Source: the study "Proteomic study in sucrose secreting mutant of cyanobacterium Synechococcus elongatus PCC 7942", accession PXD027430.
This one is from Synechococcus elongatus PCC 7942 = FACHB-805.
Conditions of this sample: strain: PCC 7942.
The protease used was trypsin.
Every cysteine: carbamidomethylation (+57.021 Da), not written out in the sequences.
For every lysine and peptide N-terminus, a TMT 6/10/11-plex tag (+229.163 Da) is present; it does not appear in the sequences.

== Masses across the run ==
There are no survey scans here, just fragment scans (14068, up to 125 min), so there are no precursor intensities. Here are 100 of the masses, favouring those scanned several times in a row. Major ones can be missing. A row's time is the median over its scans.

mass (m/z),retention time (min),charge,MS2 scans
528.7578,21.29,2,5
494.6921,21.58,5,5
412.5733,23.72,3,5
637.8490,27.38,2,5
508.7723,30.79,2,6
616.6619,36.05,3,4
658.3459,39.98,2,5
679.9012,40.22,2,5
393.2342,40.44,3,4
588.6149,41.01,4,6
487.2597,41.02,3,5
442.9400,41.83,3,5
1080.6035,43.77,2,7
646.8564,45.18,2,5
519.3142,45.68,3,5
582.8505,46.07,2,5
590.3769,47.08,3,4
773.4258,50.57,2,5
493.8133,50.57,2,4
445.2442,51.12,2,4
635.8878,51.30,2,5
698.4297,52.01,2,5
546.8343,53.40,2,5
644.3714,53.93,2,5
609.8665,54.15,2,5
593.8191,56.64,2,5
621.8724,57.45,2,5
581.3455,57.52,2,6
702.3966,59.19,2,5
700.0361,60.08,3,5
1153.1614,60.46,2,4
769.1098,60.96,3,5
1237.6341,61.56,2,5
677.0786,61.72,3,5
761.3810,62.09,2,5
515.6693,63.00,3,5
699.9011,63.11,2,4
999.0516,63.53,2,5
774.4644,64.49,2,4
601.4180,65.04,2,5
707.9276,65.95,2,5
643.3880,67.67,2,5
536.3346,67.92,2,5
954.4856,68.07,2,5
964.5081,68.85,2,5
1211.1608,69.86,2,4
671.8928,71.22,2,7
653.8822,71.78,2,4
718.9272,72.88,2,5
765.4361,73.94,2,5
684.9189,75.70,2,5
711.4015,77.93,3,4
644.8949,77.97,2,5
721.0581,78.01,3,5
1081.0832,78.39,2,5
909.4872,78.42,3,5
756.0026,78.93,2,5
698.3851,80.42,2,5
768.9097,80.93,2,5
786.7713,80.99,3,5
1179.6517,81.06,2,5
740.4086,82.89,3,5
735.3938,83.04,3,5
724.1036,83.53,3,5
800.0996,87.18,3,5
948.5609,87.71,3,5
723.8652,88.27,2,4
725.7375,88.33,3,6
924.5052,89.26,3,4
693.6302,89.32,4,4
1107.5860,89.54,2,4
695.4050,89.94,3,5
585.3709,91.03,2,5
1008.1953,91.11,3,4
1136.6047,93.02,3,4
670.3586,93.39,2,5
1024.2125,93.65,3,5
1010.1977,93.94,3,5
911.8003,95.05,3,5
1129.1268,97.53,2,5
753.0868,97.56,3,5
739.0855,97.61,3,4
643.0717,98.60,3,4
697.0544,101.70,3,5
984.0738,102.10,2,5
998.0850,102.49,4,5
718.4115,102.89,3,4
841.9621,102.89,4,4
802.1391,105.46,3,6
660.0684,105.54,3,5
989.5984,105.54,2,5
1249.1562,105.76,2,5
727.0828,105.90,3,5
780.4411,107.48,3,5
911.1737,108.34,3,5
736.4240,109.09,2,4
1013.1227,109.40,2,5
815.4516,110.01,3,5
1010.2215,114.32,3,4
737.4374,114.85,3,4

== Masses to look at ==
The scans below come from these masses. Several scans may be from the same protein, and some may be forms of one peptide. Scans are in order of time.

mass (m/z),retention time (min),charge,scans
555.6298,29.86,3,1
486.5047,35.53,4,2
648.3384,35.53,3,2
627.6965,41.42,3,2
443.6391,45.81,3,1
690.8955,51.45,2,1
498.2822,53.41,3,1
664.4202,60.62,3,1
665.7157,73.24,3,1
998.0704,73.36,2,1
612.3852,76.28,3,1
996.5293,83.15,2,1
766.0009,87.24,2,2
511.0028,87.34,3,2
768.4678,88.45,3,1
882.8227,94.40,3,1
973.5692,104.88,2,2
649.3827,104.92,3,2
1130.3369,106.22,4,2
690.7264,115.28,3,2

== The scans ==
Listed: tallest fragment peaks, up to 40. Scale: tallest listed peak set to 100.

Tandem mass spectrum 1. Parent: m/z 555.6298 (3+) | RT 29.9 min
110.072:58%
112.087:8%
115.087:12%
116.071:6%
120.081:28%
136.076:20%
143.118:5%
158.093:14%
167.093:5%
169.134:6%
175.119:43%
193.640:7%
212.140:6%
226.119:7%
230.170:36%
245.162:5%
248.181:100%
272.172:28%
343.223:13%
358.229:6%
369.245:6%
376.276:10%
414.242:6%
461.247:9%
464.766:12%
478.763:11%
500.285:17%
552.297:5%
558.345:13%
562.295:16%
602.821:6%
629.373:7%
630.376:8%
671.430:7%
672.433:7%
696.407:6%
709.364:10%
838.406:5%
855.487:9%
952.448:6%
What each peak is:
* 175.119 = y1 +R
* 461.247 = y4 +AQS
* 562.295 = y5 +T
* 709.364 = y6 +F
* 838.406 = y7 +E
* 952.448 = y8 +N
* 193.640 = b1 2+ +R
* 414.242 = b5 2+
* 478.763 = b6 2+ +E
* 552.297 = b7 2+ +F
* 602.821 = b8 2+ +T
* 158.093 = y1-NH3
* 500.285 = b2-NH3
* 696.407 = b4-NH3
* 112.087 = Imm-R-NH3
* 120.081 = Imm-F
* 230.170 = tag ion
Leading candidate: RMPVNEFTAQSR - very high
Source protein: DNA gyrase subunit A (gyrA, Q31RN3)

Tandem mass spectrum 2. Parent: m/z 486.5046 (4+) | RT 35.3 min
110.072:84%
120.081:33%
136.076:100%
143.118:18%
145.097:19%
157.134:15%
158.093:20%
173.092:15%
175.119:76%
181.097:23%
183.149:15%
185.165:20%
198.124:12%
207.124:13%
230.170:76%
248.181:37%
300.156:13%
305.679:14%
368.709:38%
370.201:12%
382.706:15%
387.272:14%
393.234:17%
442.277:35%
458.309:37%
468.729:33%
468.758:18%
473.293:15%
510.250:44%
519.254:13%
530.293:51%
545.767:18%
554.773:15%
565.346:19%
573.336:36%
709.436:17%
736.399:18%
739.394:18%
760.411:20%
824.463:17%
What each peak is:
* 175.119 = y1 +R
* 387.272 = y3 +LV
* 458.309 = y4 +A
* 573.336 = y5 +D
* 736.399 = y6 +Y
* 393.234 = b1 +Y
* 530.293 = b2 +H
* 382.706 = b4 2+ +PH
* 468.729 = b6 2+ +GD
* 519.254 = b7 2+ +T
* 554.773 = b8 2+ +A
* 158.093 = y1-NH3
* 510.250 = b7-H2O 2+
* 545.767 = b8-H2O 2+
* 145.097 = int. TA-CO
* 173.092 = int. TA
* 300.156 = int. DAL
* 110.072 = Imm-H
* 136.076 = Imm-Y
* 230.170 = tag ion
Leading candidate: YHPHGDTAVYDALVR - very high
Source protein: DNA gyrase subunit A (gyrA, Q31RN3)

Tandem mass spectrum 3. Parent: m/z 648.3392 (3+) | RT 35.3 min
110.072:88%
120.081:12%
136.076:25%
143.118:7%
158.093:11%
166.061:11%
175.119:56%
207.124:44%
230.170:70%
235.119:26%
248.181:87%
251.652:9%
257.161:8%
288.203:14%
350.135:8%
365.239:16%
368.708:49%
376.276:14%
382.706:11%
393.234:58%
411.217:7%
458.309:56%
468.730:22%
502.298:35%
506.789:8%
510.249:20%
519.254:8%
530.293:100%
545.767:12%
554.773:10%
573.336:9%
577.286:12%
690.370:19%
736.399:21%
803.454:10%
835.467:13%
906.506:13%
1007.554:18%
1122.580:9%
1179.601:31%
Same neutral mass as scan 2, in a different charge state and at about the same time. Shared peaks include that scan's b4 2+, b6 2+, b7 2+, b8 2+, y1, y4, y5 and y6.
What each peak is:
* 175.119 = y1 +R
* 458.309 = y4 +ALV
* 573.336 = y5 +D
* 736.399 = y6 +Y
* 835.467 = y7 +V
* 906.506 = y8 +A
* 1007.554 = y9 +T
* 1122.580 = y10 +D
* 1179.601 = y11 +G
* 393.234 = b1 +Y
* 530.293 = b2 +H
* 382.706 = b4 2+ +PH
* 411.217 = b5 2+ +G
* 468.730 = b6 2+ +D
* 519.254 = b7 2+ +T
* 554.773 = b8 2+ +A
* 158.093 = y1-NH3
* 257.161 = y2-NH3
* 510.249 = b7-H2O 2+
* 545.767 = b8-H2O 2+
* 365.239 = a1
* 502.298 = a2
* 207.124 = int. HP-CO
* 235.119 = int. HP
* 350.135 = int. YDA
* 110.072 = Imm-H
* 136.076 = Imm-Y
* 230.170 = tag ion
Leading candidate: YHPHGDTAVYDALVR - very high
Source protein: DNA gyrase subunit A (gyrA, Q31RN3)

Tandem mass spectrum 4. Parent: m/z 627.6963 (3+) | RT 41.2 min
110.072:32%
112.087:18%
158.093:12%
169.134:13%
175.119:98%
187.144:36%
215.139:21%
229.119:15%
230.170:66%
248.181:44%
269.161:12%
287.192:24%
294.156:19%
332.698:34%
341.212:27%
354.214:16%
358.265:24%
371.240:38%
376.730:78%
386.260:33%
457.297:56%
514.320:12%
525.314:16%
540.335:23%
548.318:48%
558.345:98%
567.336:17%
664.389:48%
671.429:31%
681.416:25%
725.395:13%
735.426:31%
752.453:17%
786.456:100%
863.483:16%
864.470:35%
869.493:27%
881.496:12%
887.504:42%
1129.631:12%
What each peak is:
* 175.119 = y1 +R
* 371.240 = y3 +PV
* 681.416 = y6 +PGR
* 341.212 = y6 2+
* 752.453 = y7 +A
* 376.730 = y7 2+
* 881.496 = y8 +E
* 548.318 = y10 2+ +TI
* 287.192 = b1 +G
* 386.260 = b2 +V
* 457.297 = b3 +A
* 558.345 = b4 +T
* 671.429 = b5 +I
* 786.456 = b6 +D
* 887.504 = b7 +T
* 1129.631 = b9 +IE
* 158.093 = y1-NH3
* 354.214 = y3-NH3
* 567.336 = y5-NH3
* 664.389 = y6-NH3
* 332.698 = y6-NH3 2+
* 735.426 = y7-NH3
* 863.483 = y8-H2O
* 864.470 = y8-NH3
* 540.335 = b4-H2O
* 869.493 = b7-H2O
* 358.265 = a2
* 187.144 = int. TI-CO
* 215.139 = int. TI
* 229.119 = int. ID
* 112.087 = Imm-R-NH3
* 230.170 = tag ion
Leading candidate: GVATIDTIEAPGRPVR - very high
Source protein: DNA gyrase subunit A (gyrA, Q31RN3)

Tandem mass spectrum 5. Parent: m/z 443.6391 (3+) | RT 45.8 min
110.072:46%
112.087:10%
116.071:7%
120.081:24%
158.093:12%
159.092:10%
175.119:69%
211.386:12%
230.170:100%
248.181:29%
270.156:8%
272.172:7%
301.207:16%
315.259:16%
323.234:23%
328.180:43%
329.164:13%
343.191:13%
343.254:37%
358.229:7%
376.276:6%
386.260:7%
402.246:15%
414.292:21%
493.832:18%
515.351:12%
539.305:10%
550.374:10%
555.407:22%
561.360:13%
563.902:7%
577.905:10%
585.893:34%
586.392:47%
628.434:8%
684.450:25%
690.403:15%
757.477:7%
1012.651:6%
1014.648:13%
What each peak is:
* 175.119 = y1 +R
* 323.234 = y3 2+ +LK
* 493.832 = y6 2+ +VIE
* 343.254 = b1 +I
* 555.407 = b3 +VI
* 684.450 = b4 +E
* 577.905 = b6 2+ +LK
* 158.093 = y1-NH3
* 515.351 = y2-NH3
* 628.434 = y3-NH3
* 757.477 = y4-NH3
* 315.259 = a1
* 112.087 = Imm-R-NH3
* 230.170 = tag ion
Leading candidate: IVIELKR - very high
Source protein: DNA gyrase subunit A (gyrA, Q31RN3)
Probably mixed in: AIFEVHLNR (3+, m/z 443.26): y3 402.246, b2 414.292, y4 539.305, b3 561.360, b4 690.403

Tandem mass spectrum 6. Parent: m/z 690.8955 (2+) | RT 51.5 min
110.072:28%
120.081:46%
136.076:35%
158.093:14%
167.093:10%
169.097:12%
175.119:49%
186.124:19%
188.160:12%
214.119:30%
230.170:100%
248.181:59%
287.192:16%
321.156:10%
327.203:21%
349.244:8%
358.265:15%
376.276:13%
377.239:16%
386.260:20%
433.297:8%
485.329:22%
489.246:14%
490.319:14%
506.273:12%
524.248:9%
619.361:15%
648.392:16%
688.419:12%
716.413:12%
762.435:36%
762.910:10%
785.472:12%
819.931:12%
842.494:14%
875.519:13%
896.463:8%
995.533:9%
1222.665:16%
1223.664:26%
What each peak is:
* 175.119 = y1 +R
* 506.273 = y4 +PAY
* 619.361 = y5 +L
* 896.463 = y7 +YN
* 995.533 = y8 +V
* 287.192 = b1 +G
* 386.260 = b2 +V
* 485.329 = b3 +V
* 648.392 = b4 +Y
* 762.435 = b5 +N
* 875.519 = b6 +L
* 158.093 = y1-NH3
* 321.156 = y2-NH3
* 489.246 = y4-NH3
* 358.265 = a2
* 136.076 = Imm-Y
* 230.170 = tag ion
Leading candidate: GVVYNLPAYR - very high
Source protein: DNA gyrase subunit A (gyrA, Q31RN3)

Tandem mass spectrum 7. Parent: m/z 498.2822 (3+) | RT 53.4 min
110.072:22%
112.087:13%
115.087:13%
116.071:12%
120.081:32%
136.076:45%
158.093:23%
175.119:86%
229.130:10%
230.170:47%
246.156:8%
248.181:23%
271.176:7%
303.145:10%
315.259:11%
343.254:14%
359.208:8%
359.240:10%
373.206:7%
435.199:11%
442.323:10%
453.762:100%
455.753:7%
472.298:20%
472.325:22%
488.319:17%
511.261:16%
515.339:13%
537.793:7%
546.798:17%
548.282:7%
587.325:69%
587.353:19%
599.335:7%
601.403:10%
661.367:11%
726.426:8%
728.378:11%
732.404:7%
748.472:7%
What each peak is:
* 175.119 = y1 +R
* 246.156 = y2 +A
* 359.240 = y3 +L
* 472.325 = y4 +I
* 587.353 = y5 +D
* 453.762 = y7 2+ +YR
* 343.254 = b1 +I
* 472.298 = b2 +E
* 587.325 = b3 +D
* 511.261 = b6 2+ +YRD
* 158.093 = y1-NH3
* 229.130 = y2-NH3
* 726.426 = y6-NH3
* 315.259 = a1
* 435.199 = int. DYR
* 548.282 = int. YRDI
* 112.087 = Imm-R-NH3
* 136.076 = Imm-Y
* 230.170 = tag ion
Leading candidate: IEDYRDILAR - very high
Source protein: DNA gyrase subunit A (gyrA, Q31RN3)

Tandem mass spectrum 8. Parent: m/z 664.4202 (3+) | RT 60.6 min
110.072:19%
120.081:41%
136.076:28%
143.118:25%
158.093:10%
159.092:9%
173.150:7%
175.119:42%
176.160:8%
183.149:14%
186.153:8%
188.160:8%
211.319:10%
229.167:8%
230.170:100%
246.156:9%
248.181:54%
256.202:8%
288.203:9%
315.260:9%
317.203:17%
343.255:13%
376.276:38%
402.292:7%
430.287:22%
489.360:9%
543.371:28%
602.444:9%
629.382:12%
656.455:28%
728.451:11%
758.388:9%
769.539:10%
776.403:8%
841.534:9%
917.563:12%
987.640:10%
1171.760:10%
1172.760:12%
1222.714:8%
What each peak is:
* 175.119 = y1 +R
* 1222.714 = y8
* 317.203 = b1 +S
* 430.287 = b2 +I
* 543.371 = b3 +L
* 656.455 = b4 +L
* 769.539 = b5 +L
* 158.093 = y1-NH3
* 402.292 = a2
* 136.076 = Imm-Y
* 230.170 = tag ion
Leading candidate: SILLLTQQGYIKR - very high
Source protein: DNA gyrase subunit A (gyrA, Q31RN3)

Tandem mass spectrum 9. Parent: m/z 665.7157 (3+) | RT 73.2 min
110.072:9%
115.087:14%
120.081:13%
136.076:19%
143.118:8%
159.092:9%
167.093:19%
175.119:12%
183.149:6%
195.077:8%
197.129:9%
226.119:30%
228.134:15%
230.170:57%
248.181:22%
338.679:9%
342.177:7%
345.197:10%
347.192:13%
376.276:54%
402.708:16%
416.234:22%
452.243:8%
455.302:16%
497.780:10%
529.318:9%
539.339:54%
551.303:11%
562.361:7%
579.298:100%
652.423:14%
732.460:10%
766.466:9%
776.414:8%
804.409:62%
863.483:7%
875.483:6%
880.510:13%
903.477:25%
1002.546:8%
What each peak is:
* 376.276 = y1 +K
* 539.339 = y2 +Y
* 652.423 = y3 +L
* 766.466 = y4 +N
* 880.510 = y5 +N
* 345.197 = b1 +D
* 416.234 = b2 +A
* 579.298 = b3 +Y
* 804.409 = b5 +PQ
* 903.477 = b6 +V
* 1002.546 = b7 +V
* 863.483 = y5-NH3
* 551.303 = a3
* 776.414 = a5
* 875.483 = a6
* 226.119 = int. PQ
* 228.134 = int. QV
* 342.177 = int. LNN
* 136.076 = Imm-Y
* 230.170 = tag ion
Leading candidate: DAYPQVVLNNLYK - very high
Source protein: DNA gyrase subunit A (gyrA, Q31RN3)

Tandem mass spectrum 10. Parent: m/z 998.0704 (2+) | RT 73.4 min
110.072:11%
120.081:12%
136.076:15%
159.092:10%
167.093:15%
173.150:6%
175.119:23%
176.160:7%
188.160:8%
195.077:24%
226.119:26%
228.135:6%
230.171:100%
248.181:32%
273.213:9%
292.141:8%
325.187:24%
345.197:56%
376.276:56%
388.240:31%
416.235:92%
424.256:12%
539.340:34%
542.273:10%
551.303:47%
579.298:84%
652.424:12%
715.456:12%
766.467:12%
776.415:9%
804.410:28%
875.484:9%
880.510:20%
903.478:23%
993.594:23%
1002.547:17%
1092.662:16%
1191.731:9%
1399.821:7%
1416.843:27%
The same neutral mass as scan 9, in a different charge state and at about the same time. Shared peaks include that scan's b5, b6, b7, y1, y2, y3, y4 and y5.
What each peak is:
* 376.276 = y1 +K
* 539.340 = y2 +Y
* 652.424 = y3 +L
* 766.467 = y4 +N
* 880.510 = y5 +N
* 993.594 = y6 +L
* 1092.662 = y7 +V
* 1191.731 = y8 +V
* 1416.843 = y10 +PQ
* 345.197 = b1 +D
* 416.235 = b2 +A
* 579.298 = b3 +Y
* 804.410 = b5 +PQ
* 903.478 = b6 +V
* 1002.547 = b7 +V
* 1399.821 = y10-NH3
* 388.240 = a2
* 551.303 = a3
* 776.415 = a5
* 875.484 = a6
* 226.119 = int. PQ
* 228.135 = int. QV
* 325.187 = int. PQV
* 424.256 = int. PQVV
* 136.076 = Imm-Y
* 230.171 = tag ion
Leading candidate: DAYPQVVLNNLYK - very high
Source protein: DNA gyrase subunit A (gyrA, Q31RN3)

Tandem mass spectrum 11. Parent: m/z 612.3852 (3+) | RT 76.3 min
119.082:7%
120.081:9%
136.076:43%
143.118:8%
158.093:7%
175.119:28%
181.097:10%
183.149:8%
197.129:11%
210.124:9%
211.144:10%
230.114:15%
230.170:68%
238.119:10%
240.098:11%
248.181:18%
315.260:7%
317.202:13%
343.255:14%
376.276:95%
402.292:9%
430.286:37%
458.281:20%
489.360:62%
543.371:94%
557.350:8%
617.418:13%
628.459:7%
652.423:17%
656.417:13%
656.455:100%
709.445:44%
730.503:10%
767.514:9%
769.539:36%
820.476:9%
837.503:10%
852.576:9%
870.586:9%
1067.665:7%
Relative to scan 8, the neutral mass is about 156.10 Da lighter. Shared peaks include that scan's b1, b2, b3, b4 and b5.
What each peak is:
* 376.276 = y1 +K
* 489.360 = y2 +I
* 652.423 = y3 +Y
* 709.445 = y4 +G
* 837.503 = y5 +Q
* 317.202 = b1 +S
* 430.286 = b2 +I
* 543.371 = b3 +L
* 656.455 = b4 +L
* 769.539 = b5 +L
* 870.586 = b6 +T
* 820.476 = y5-NH3
* 852.576 = b6-H2O
* 402.292 = a2
* 628.459 = a4
* 230.114 = int. TQ
* 136.076 = Imm-Y
* 230.170 = tag ion
Leading candidate: SILLLTQQGYIK - very high
Source protein: DNA gyrase subunit A (gyrA, Q31RN3)

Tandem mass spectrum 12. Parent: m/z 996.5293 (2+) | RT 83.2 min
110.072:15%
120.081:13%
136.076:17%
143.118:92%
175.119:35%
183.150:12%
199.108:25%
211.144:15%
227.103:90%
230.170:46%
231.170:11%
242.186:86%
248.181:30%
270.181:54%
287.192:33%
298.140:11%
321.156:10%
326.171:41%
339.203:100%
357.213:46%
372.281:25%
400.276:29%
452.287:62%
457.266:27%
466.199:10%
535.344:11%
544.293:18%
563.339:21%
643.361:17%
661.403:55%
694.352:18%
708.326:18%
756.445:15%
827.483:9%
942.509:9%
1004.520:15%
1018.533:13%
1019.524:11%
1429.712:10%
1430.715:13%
What each peak is:
* 175.119 = y1 +R
* 1004.520 = y8
* 1429.712 = y12
* 287.192 = b1 +G
* 400.276 = b2 +I
* 563.339 = b3 +Y
* 321.156 = y2-NH3
* 372.281 = a2
* 535.344 = a3
* 120.081 = Imm-F
* 136.076 = Imm-Y
* 230.170 = tag ion
* 1430.715 = y12 iso1
Leading candidate: GIYPNVDFYSGLVYR - high
Source protein: Citrate synthase (Synpcc7942_0612, Q31QM5)

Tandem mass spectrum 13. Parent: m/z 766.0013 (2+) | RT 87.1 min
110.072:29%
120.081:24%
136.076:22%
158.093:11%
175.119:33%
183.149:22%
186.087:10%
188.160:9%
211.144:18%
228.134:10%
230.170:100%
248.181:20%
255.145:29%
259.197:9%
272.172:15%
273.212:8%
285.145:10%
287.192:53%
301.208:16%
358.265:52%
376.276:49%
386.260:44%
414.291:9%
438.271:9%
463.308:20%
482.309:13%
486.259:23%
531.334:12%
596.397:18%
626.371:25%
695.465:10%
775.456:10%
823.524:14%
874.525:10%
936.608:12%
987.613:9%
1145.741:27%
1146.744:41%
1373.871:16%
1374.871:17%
What each peak is:
* 175.119 = y1 +R
* 272.172 = y2 +P
* 482.309 = y4 +PI
* 1145.741 = y10
* 287.192 = b1 +G
* 386.260 = b2 +V
* 596.397 = b4 +PI
* 695.465 = b5 +V
* 823.524 = b6 +Q
* 936.608 = b7 +L
* 1146.744 = b9 +LP
* 158.093 = y1-NH3
* 255.145 = y2-NH3
* 259.197 = a1
* 358.265 = a2
* 183.149 = int. PI-CO
* 211.144 = int. PI
* 228.134 = int. VQ
* 438.271 = int. PIVQ
* 230.170 = tag ion
Leading candidate: GVPIVQLLPIPR - very high
Source protein: DNA gyrase subunit A (gyrA, Q31RN3)

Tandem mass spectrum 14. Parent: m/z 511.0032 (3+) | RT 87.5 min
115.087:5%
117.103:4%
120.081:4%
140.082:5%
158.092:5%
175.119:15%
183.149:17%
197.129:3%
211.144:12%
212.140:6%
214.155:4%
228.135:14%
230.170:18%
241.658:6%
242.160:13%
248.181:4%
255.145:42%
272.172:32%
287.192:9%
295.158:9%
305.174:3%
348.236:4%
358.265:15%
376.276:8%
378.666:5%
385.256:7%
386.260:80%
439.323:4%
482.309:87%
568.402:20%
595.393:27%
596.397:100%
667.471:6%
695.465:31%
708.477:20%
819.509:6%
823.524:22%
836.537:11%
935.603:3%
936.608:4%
The same neutral mass as scan 13, at another charge and at about the same time. Recurring here: that scan's b2, b4, b5, b6, b7, y1, y2 and y4.
What each peak is:
* 175.119 = y1 +R
* 272.172 = y2 +P
* 385.256 = y3 +I
* 482.309 = y4 +P
* 241.658 = y4 2+
* 595.393 = y5 +L
* 708.477 = y6 +L
* 836.537 = y7 +Q
* 935.603 = y8 +V
* 287.192 = b1 +G
* 386.260 = b2 +V
* 596.397 = b4 +PI
* 695.465 = b5 +V
* 823.524 = b6 +Q
* 936.608 = b7 +L
* 158.092 = y1-NH3
* 255.145 = y2-NH3
* 819.509 = y7-NH3
* 358.265 = a2
* 568.402 = a4
* 667.471 = a5
* 183.149 = int. PI-CO
* 197.129 = int. VP
* 211.144 = int. PI
* 228.135 = int. VQ
* 230.170 = tag ion
Leading candidate: GVPIVQLLPIPR - very high
Source protein: DNA gyrase subunit A (gyrA, Q31RN3)

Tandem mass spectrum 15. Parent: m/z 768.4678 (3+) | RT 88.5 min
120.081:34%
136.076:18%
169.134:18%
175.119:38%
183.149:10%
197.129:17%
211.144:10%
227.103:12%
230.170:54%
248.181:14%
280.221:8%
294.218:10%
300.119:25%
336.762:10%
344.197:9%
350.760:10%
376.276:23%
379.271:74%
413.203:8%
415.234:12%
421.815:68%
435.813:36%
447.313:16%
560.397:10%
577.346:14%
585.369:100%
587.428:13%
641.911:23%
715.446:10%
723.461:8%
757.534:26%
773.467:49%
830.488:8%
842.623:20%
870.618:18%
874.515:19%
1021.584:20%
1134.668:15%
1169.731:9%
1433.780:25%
What each peak is:
* 175.119 = y1 +R
* 577.346 = y5
* 773.467 = y7 +PV
* 874.515 = y8 +T
* 1021.584 = y9 +F
* 1134.668 = y10 +L
* 1433.780 = y13 +PSD
* 587.428 = b1 +K
* 294.218 = b1 2+
* 350.760 = b2 2+ +L
* 757.534 = b3 +G
* 379.271 = b3 2+
* 870.618 = b4 +I
* 435.813 = b4 2+
* 1169.731 = b7 +PSD
* 585.369 = b7 2+
* 641.911 = b8 2+ +L
* 715.446 = b9 2+ +F
* 842.623 = a4
* 169.134 = int. PV-CO
* 183.149 = int. IP-CO
* 197.129 = int. PV
* 211.144 = int. IP
* 300.119 = int. PSD
* 344.197 = int. PVF
* 413.203 = int. IPSD
* 415.234 = int. PVFA
* 120.081 = Imm-F
* 230.170 = tag ion
Leading candidate: KLGIPSDLFTPVFAIAR - very high
Source protein: Citrate synthase (Synpcc7942_0612, Q31QM5)

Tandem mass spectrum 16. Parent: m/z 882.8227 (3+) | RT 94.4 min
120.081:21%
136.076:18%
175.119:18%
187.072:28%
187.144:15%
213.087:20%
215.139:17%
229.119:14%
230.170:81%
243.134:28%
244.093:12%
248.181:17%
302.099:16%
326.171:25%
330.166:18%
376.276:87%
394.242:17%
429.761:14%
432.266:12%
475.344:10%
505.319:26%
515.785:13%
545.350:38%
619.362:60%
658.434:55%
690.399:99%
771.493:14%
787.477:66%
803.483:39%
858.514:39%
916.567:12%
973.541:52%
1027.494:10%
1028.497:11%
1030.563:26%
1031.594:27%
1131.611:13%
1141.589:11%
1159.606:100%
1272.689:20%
What each peak is:
* 376.276 = y1 +K
* 505.319 = y2 +E
* 619.362 = y3 +N
* 690.399 = y4 +A
* 803.483 = y5 +I
* 916.567 = y6 +L
* 1031.594 = y7 +D
* 432.266 = b2 +TT
* 545.350 = b3 +L
* 658.434 = b4 +L
* 787.477 = b5 +E
* 858.514 = b6 +A
* 973.541 = b7 +D
* 1030.563 = b8 +G
* 1159.606 = b9 +E
* 1272.689 = b10 +L
* 1141.589 = b9-H2O
* 1131.611 = a9
* 187.072 = int. AD
* 187.144 = int. TL-CO
* 215.139 = int. TL
* 229.119 = int. ID
* 243.134 = int. LE
* 244.093 = int. NE
* 302.099 = int. DGE
* 330.166 = int. TID
* 230.170 = tag ion
Leading candidate: TTLLEADGELETIDLIANEK - very high
Source protein: DNA gyrase subunit A (gyrA, Q31RN3)

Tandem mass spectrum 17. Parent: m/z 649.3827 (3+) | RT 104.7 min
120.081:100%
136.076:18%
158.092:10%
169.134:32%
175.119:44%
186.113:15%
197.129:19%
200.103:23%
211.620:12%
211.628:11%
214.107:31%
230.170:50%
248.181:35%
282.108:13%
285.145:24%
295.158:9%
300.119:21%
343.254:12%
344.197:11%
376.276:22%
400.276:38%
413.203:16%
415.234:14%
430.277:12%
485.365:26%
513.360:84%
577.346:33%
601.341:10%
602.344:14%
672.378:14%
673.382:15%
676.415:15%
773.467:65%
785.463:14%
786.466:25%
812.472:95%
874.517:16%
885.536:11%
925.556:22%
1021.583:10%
Compared with scan 15, the neutral mass is about 357.26 Da lighter. The peaks in common include that scan's y1, y5, y7, y8 and y9. Shifted by that mass: scan 15's b3 to 400.276 (b2 here), b4 to 513.360 (b3 here), b7 to 812.472 (b6 here).
What each peak is:
* 175.119 = y1 +R
* 430.277 = y4 +AIA
* 577.346 = y5 +F
* 676.415 = y6 +V
* 773.467 = y7 +P
* 874.517 = y8 +T
* 1021.583 = y9 +F
* 343.254 = b1 +L
* 400.276 = b2 +G
* 513.360 = b3 +I
* 812.472 = b6 +PSD
* 925.556 = b7 +L
* 158.092 = y1-NH3
* 485.365 = a3
* 169.134 = int. PV-CO
* 197.129 = int. PV
* 282.108 = int. PSD-H2O
* 300.119 = int. PSD
* 344.197 = int. PVF
* 413.203 = int. IPSD
* 415.234 = int. PVFA
* 120.081 = Imm-F
* 230.170 = tag ion
Leading candidate: LGIPSDLFTPVFAIAR - very high
Source protein: Citrate synthase (Synpcc7942_0612, Q31QM5)

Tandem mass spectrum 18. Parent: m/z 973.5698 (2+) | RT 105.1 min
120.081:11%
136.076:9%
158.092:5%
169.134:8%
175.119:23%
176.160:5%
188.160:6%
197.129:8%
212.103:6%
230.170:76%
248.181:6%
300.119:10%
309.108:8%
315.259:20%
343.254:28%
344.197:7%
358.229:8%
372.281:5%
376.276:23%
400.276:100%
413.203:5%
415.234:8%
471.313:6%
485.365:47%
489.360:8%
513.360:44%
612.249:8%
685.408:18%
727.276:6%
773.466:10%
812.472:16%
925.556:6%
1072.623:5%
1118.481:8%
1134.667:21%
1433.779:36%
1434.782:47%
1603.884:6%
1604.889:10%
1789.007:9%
The same neutral mass as scan 17, at another charge and at about the same time. Recurring here: that scan's b1, b2, b3, b6, b7, y1 and y7.
What each peak is:
* 175.119 = y1 +R
* 773.466 = y7
* 1134.667 = y10 +LFT
* 1433.779 = y13 +PSD
* 1603.884 = y15 +GI
* 343.254 = b1 +L
* 400.276 = b2 +G
* 513.360 = b3 +I
* 812.472 = b6 +PSD
* 925.556 = b7 +L
* 1072.623 = b8 +F
* 158.092 = y1-NH3
* 315.259 = a1
* 372.281 = a2
* 485.365 = a3
* 169.134 = int. PV-CO
* 197.129 = int. PV
* 300.119 = int. PSD
* 344.197 = int. PVF
* 413.203 = int. IPSD
* 415.234 = int. PVFA
* 120.081 = Imm-F
* 230.170 = tag ion
* 1434.782 = y13 iso1
* 1604.889 = y15 iso1
Leading candidate: LGIPSDLFTPVFAIAR - very high
Source protein: Citrate synthase (Synpcc7942_0612, Q31QM5)

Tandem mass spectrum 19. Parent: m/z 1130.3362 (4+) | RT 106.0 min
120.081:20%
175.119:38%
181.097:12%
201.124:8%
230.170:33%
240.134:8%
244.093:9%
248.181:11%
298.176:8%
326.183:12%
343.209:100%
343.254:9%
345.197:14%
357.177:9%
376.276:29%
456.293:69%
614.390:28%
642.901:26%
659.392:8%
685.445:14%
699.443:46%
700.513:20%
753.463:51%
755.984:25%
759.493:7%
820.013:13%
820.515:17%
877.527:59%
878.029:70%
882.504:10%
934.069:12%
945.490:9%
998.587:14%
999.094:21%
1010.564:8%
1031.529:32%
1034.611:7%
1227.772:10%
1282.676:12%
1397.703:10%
What each peak is:
* 175.119 = y1 +R
* 343.209 = y3 +PA
* 456.293 = y4 +L
* 753.463 = y7 +PTV
* 882.504 = y8 +E
* 1010.564 = y9 +Q
* 1282.676 = y12 +GSQ
* 1397.703 = y13 +D
* 343.254 = b1 +L
* 700.513 = b2 +K
* 1227.772 = b7
* 614.390 = b7 2+
* 642.901 = b8 2+ +G
* 699.443 = b9 2+ +L
* 755.984 = b10 2+ +L
* 820.013 = b11 2+ +Q
* 877.527 = b12 2+ +D
* 934.069 = b13 2+ +I
* 998.587 = b14 2+ +E
* 326.183 = y3-NH3
* 201.124 = int. TV
* 244.093 = int. QD
* 298.176 = int. PTV
* 357.177 = int. LQD
* 120.081 = Imm-F
* 230.170 = tag ion
* 820.515 = b11 2+ iso1
* 878.029 = b12 2+ iso1
* 999.094 = b14 2+ iso1
Leading candidate: LKPLTTDGLLQDIEAETVDFSDNFDGSQQEPTVLPAR - very high
Source protein: DNA gyrase subunit A (gyrA, Q31RN3)

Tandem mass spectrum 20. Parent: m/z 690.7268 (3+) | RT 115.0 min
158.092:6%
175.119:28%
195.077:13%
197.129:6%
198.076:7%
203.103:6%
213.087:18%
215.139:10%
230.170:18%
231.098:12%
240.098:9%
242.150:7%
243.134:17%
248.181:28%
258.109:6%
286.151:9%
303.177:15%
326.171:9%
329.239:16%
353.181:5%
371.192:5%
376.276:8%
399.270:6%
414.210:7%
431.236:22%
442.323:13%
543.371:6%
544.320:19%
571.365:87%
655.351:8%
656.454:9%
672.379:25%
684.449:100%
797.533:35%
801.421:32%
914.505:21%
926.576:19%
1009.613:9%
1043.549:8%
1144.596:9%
What each peak is:
* 175.119 = y1 +R
* 303.177 = y2 +Q
* 431.236 = y3 +Q
* 544.320 = y4 +L
* 672.379 = y5 +Q
* 801.421 = y6 +E
* 914.505 = y7 +L
* 1043.549 = y8 +E
* 1144.596 = y9 +T
* 329.239 = b1 +V
* 442.323 = b2 +L
* 571.365 = b3 +E
* 684.449 = b4 +I
* 797.533 = b5 +I
* 926.576 = b6 +E
* 158.092 = y1-NH3
* 286.151 = y2-NH3
* 414.210 = y3-NH3
* 655.351 = y5-NH3
* 1009.613 = b7-H2O
* 543.371 = a3
* 656.454 = a4
* 203.103 = int. ET-CO
* 213.087 = int. ET-H2O
* 215.139 = int. LE-CO
* 231.098 = int. ET
* 240.098 = int. EQ-H2O
* 242.150 = int. QL
* 243.134 = int. LE
* 258.109 = int. EQ
* 353.181 = int. LEQ-H2O
* 371.192 = int. LEQ
* 230.170 = tag ion
Leading candidate: VLEIIETELEQLQQR - very high
Source protein: DNA gyrase subunit A (gyrA, Q31RN3)

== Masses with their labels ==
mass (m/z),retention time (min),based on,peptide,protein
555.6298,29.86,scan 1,RMPVNEFTAQSR,gyrA
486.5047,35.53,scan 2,YHPHGDTAVYDALVR,gyrA
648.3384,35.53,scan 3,YHPHGDTAVYDALVR,gyrA
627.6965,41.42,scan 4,GVATIDTIEAPGRPVR,gyrA
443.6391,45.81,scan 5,IVIELKR,gyrA
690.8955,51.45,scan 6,GVVYNLPAYR,gyrA
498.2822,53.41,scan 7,IEDYRDILAR,gyrA
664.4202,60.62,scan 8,SILLLTQQGYIKR,gyrA
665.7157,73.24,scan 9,DAYPQVVLNNLYK,gyrA
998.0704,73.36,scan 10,DAYPQVVLNNLYK,gyrA
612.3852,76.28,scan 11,SILLLTQQGYIK,gyrA
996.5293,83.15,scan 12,GIYPNVDFYSGLVYR,Citrate synthase (Q31QM5)
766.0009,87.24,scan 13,GVPIVQLLPIPR,gyrA
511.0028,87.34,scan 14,GVPIVQLLPIPR,gyrA
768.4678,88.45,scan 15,KLGIPSDLFTPVFAIAR,Citrate synthase (Q31QM5)
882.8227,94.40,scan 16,TTLLEADGELETIDLIANEK,gyrA
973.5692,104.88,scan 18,LGIPSDLFTPVFAIAR,Citrate synthase (Q31QM5)
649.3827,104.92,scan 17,LGIPSDLFTPVFAIAR,Citrate synthase (Q31QM5)
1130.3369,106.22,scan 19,LKPLTTDGLLQDIEAETVDFSDNFDGSQQEPTVLPAR,gyrA
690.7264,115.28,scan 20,VLEIIETELEQLQQR,gyrA

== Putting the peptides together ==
- Scans 1, 2, 3, 4, 5, 6, 7, 8, 9, 10, 11, 13, 14, 16, 19 and 20: 13 peptides of DNA gyrase subunit A (gyrA, Q31RN3). These scans cover residues 76-90, 126-162, 244-259, 306-325, 454-463, 467-481, 488-531, 566-575 and 585-596 of its 856 residues.
- Scans 12, 15, 17 and 18: 3 peptides of Citrate synthase (Synpcc7942_0612, Q31QM5). These scans cover residues 310-341 of its 386 residues.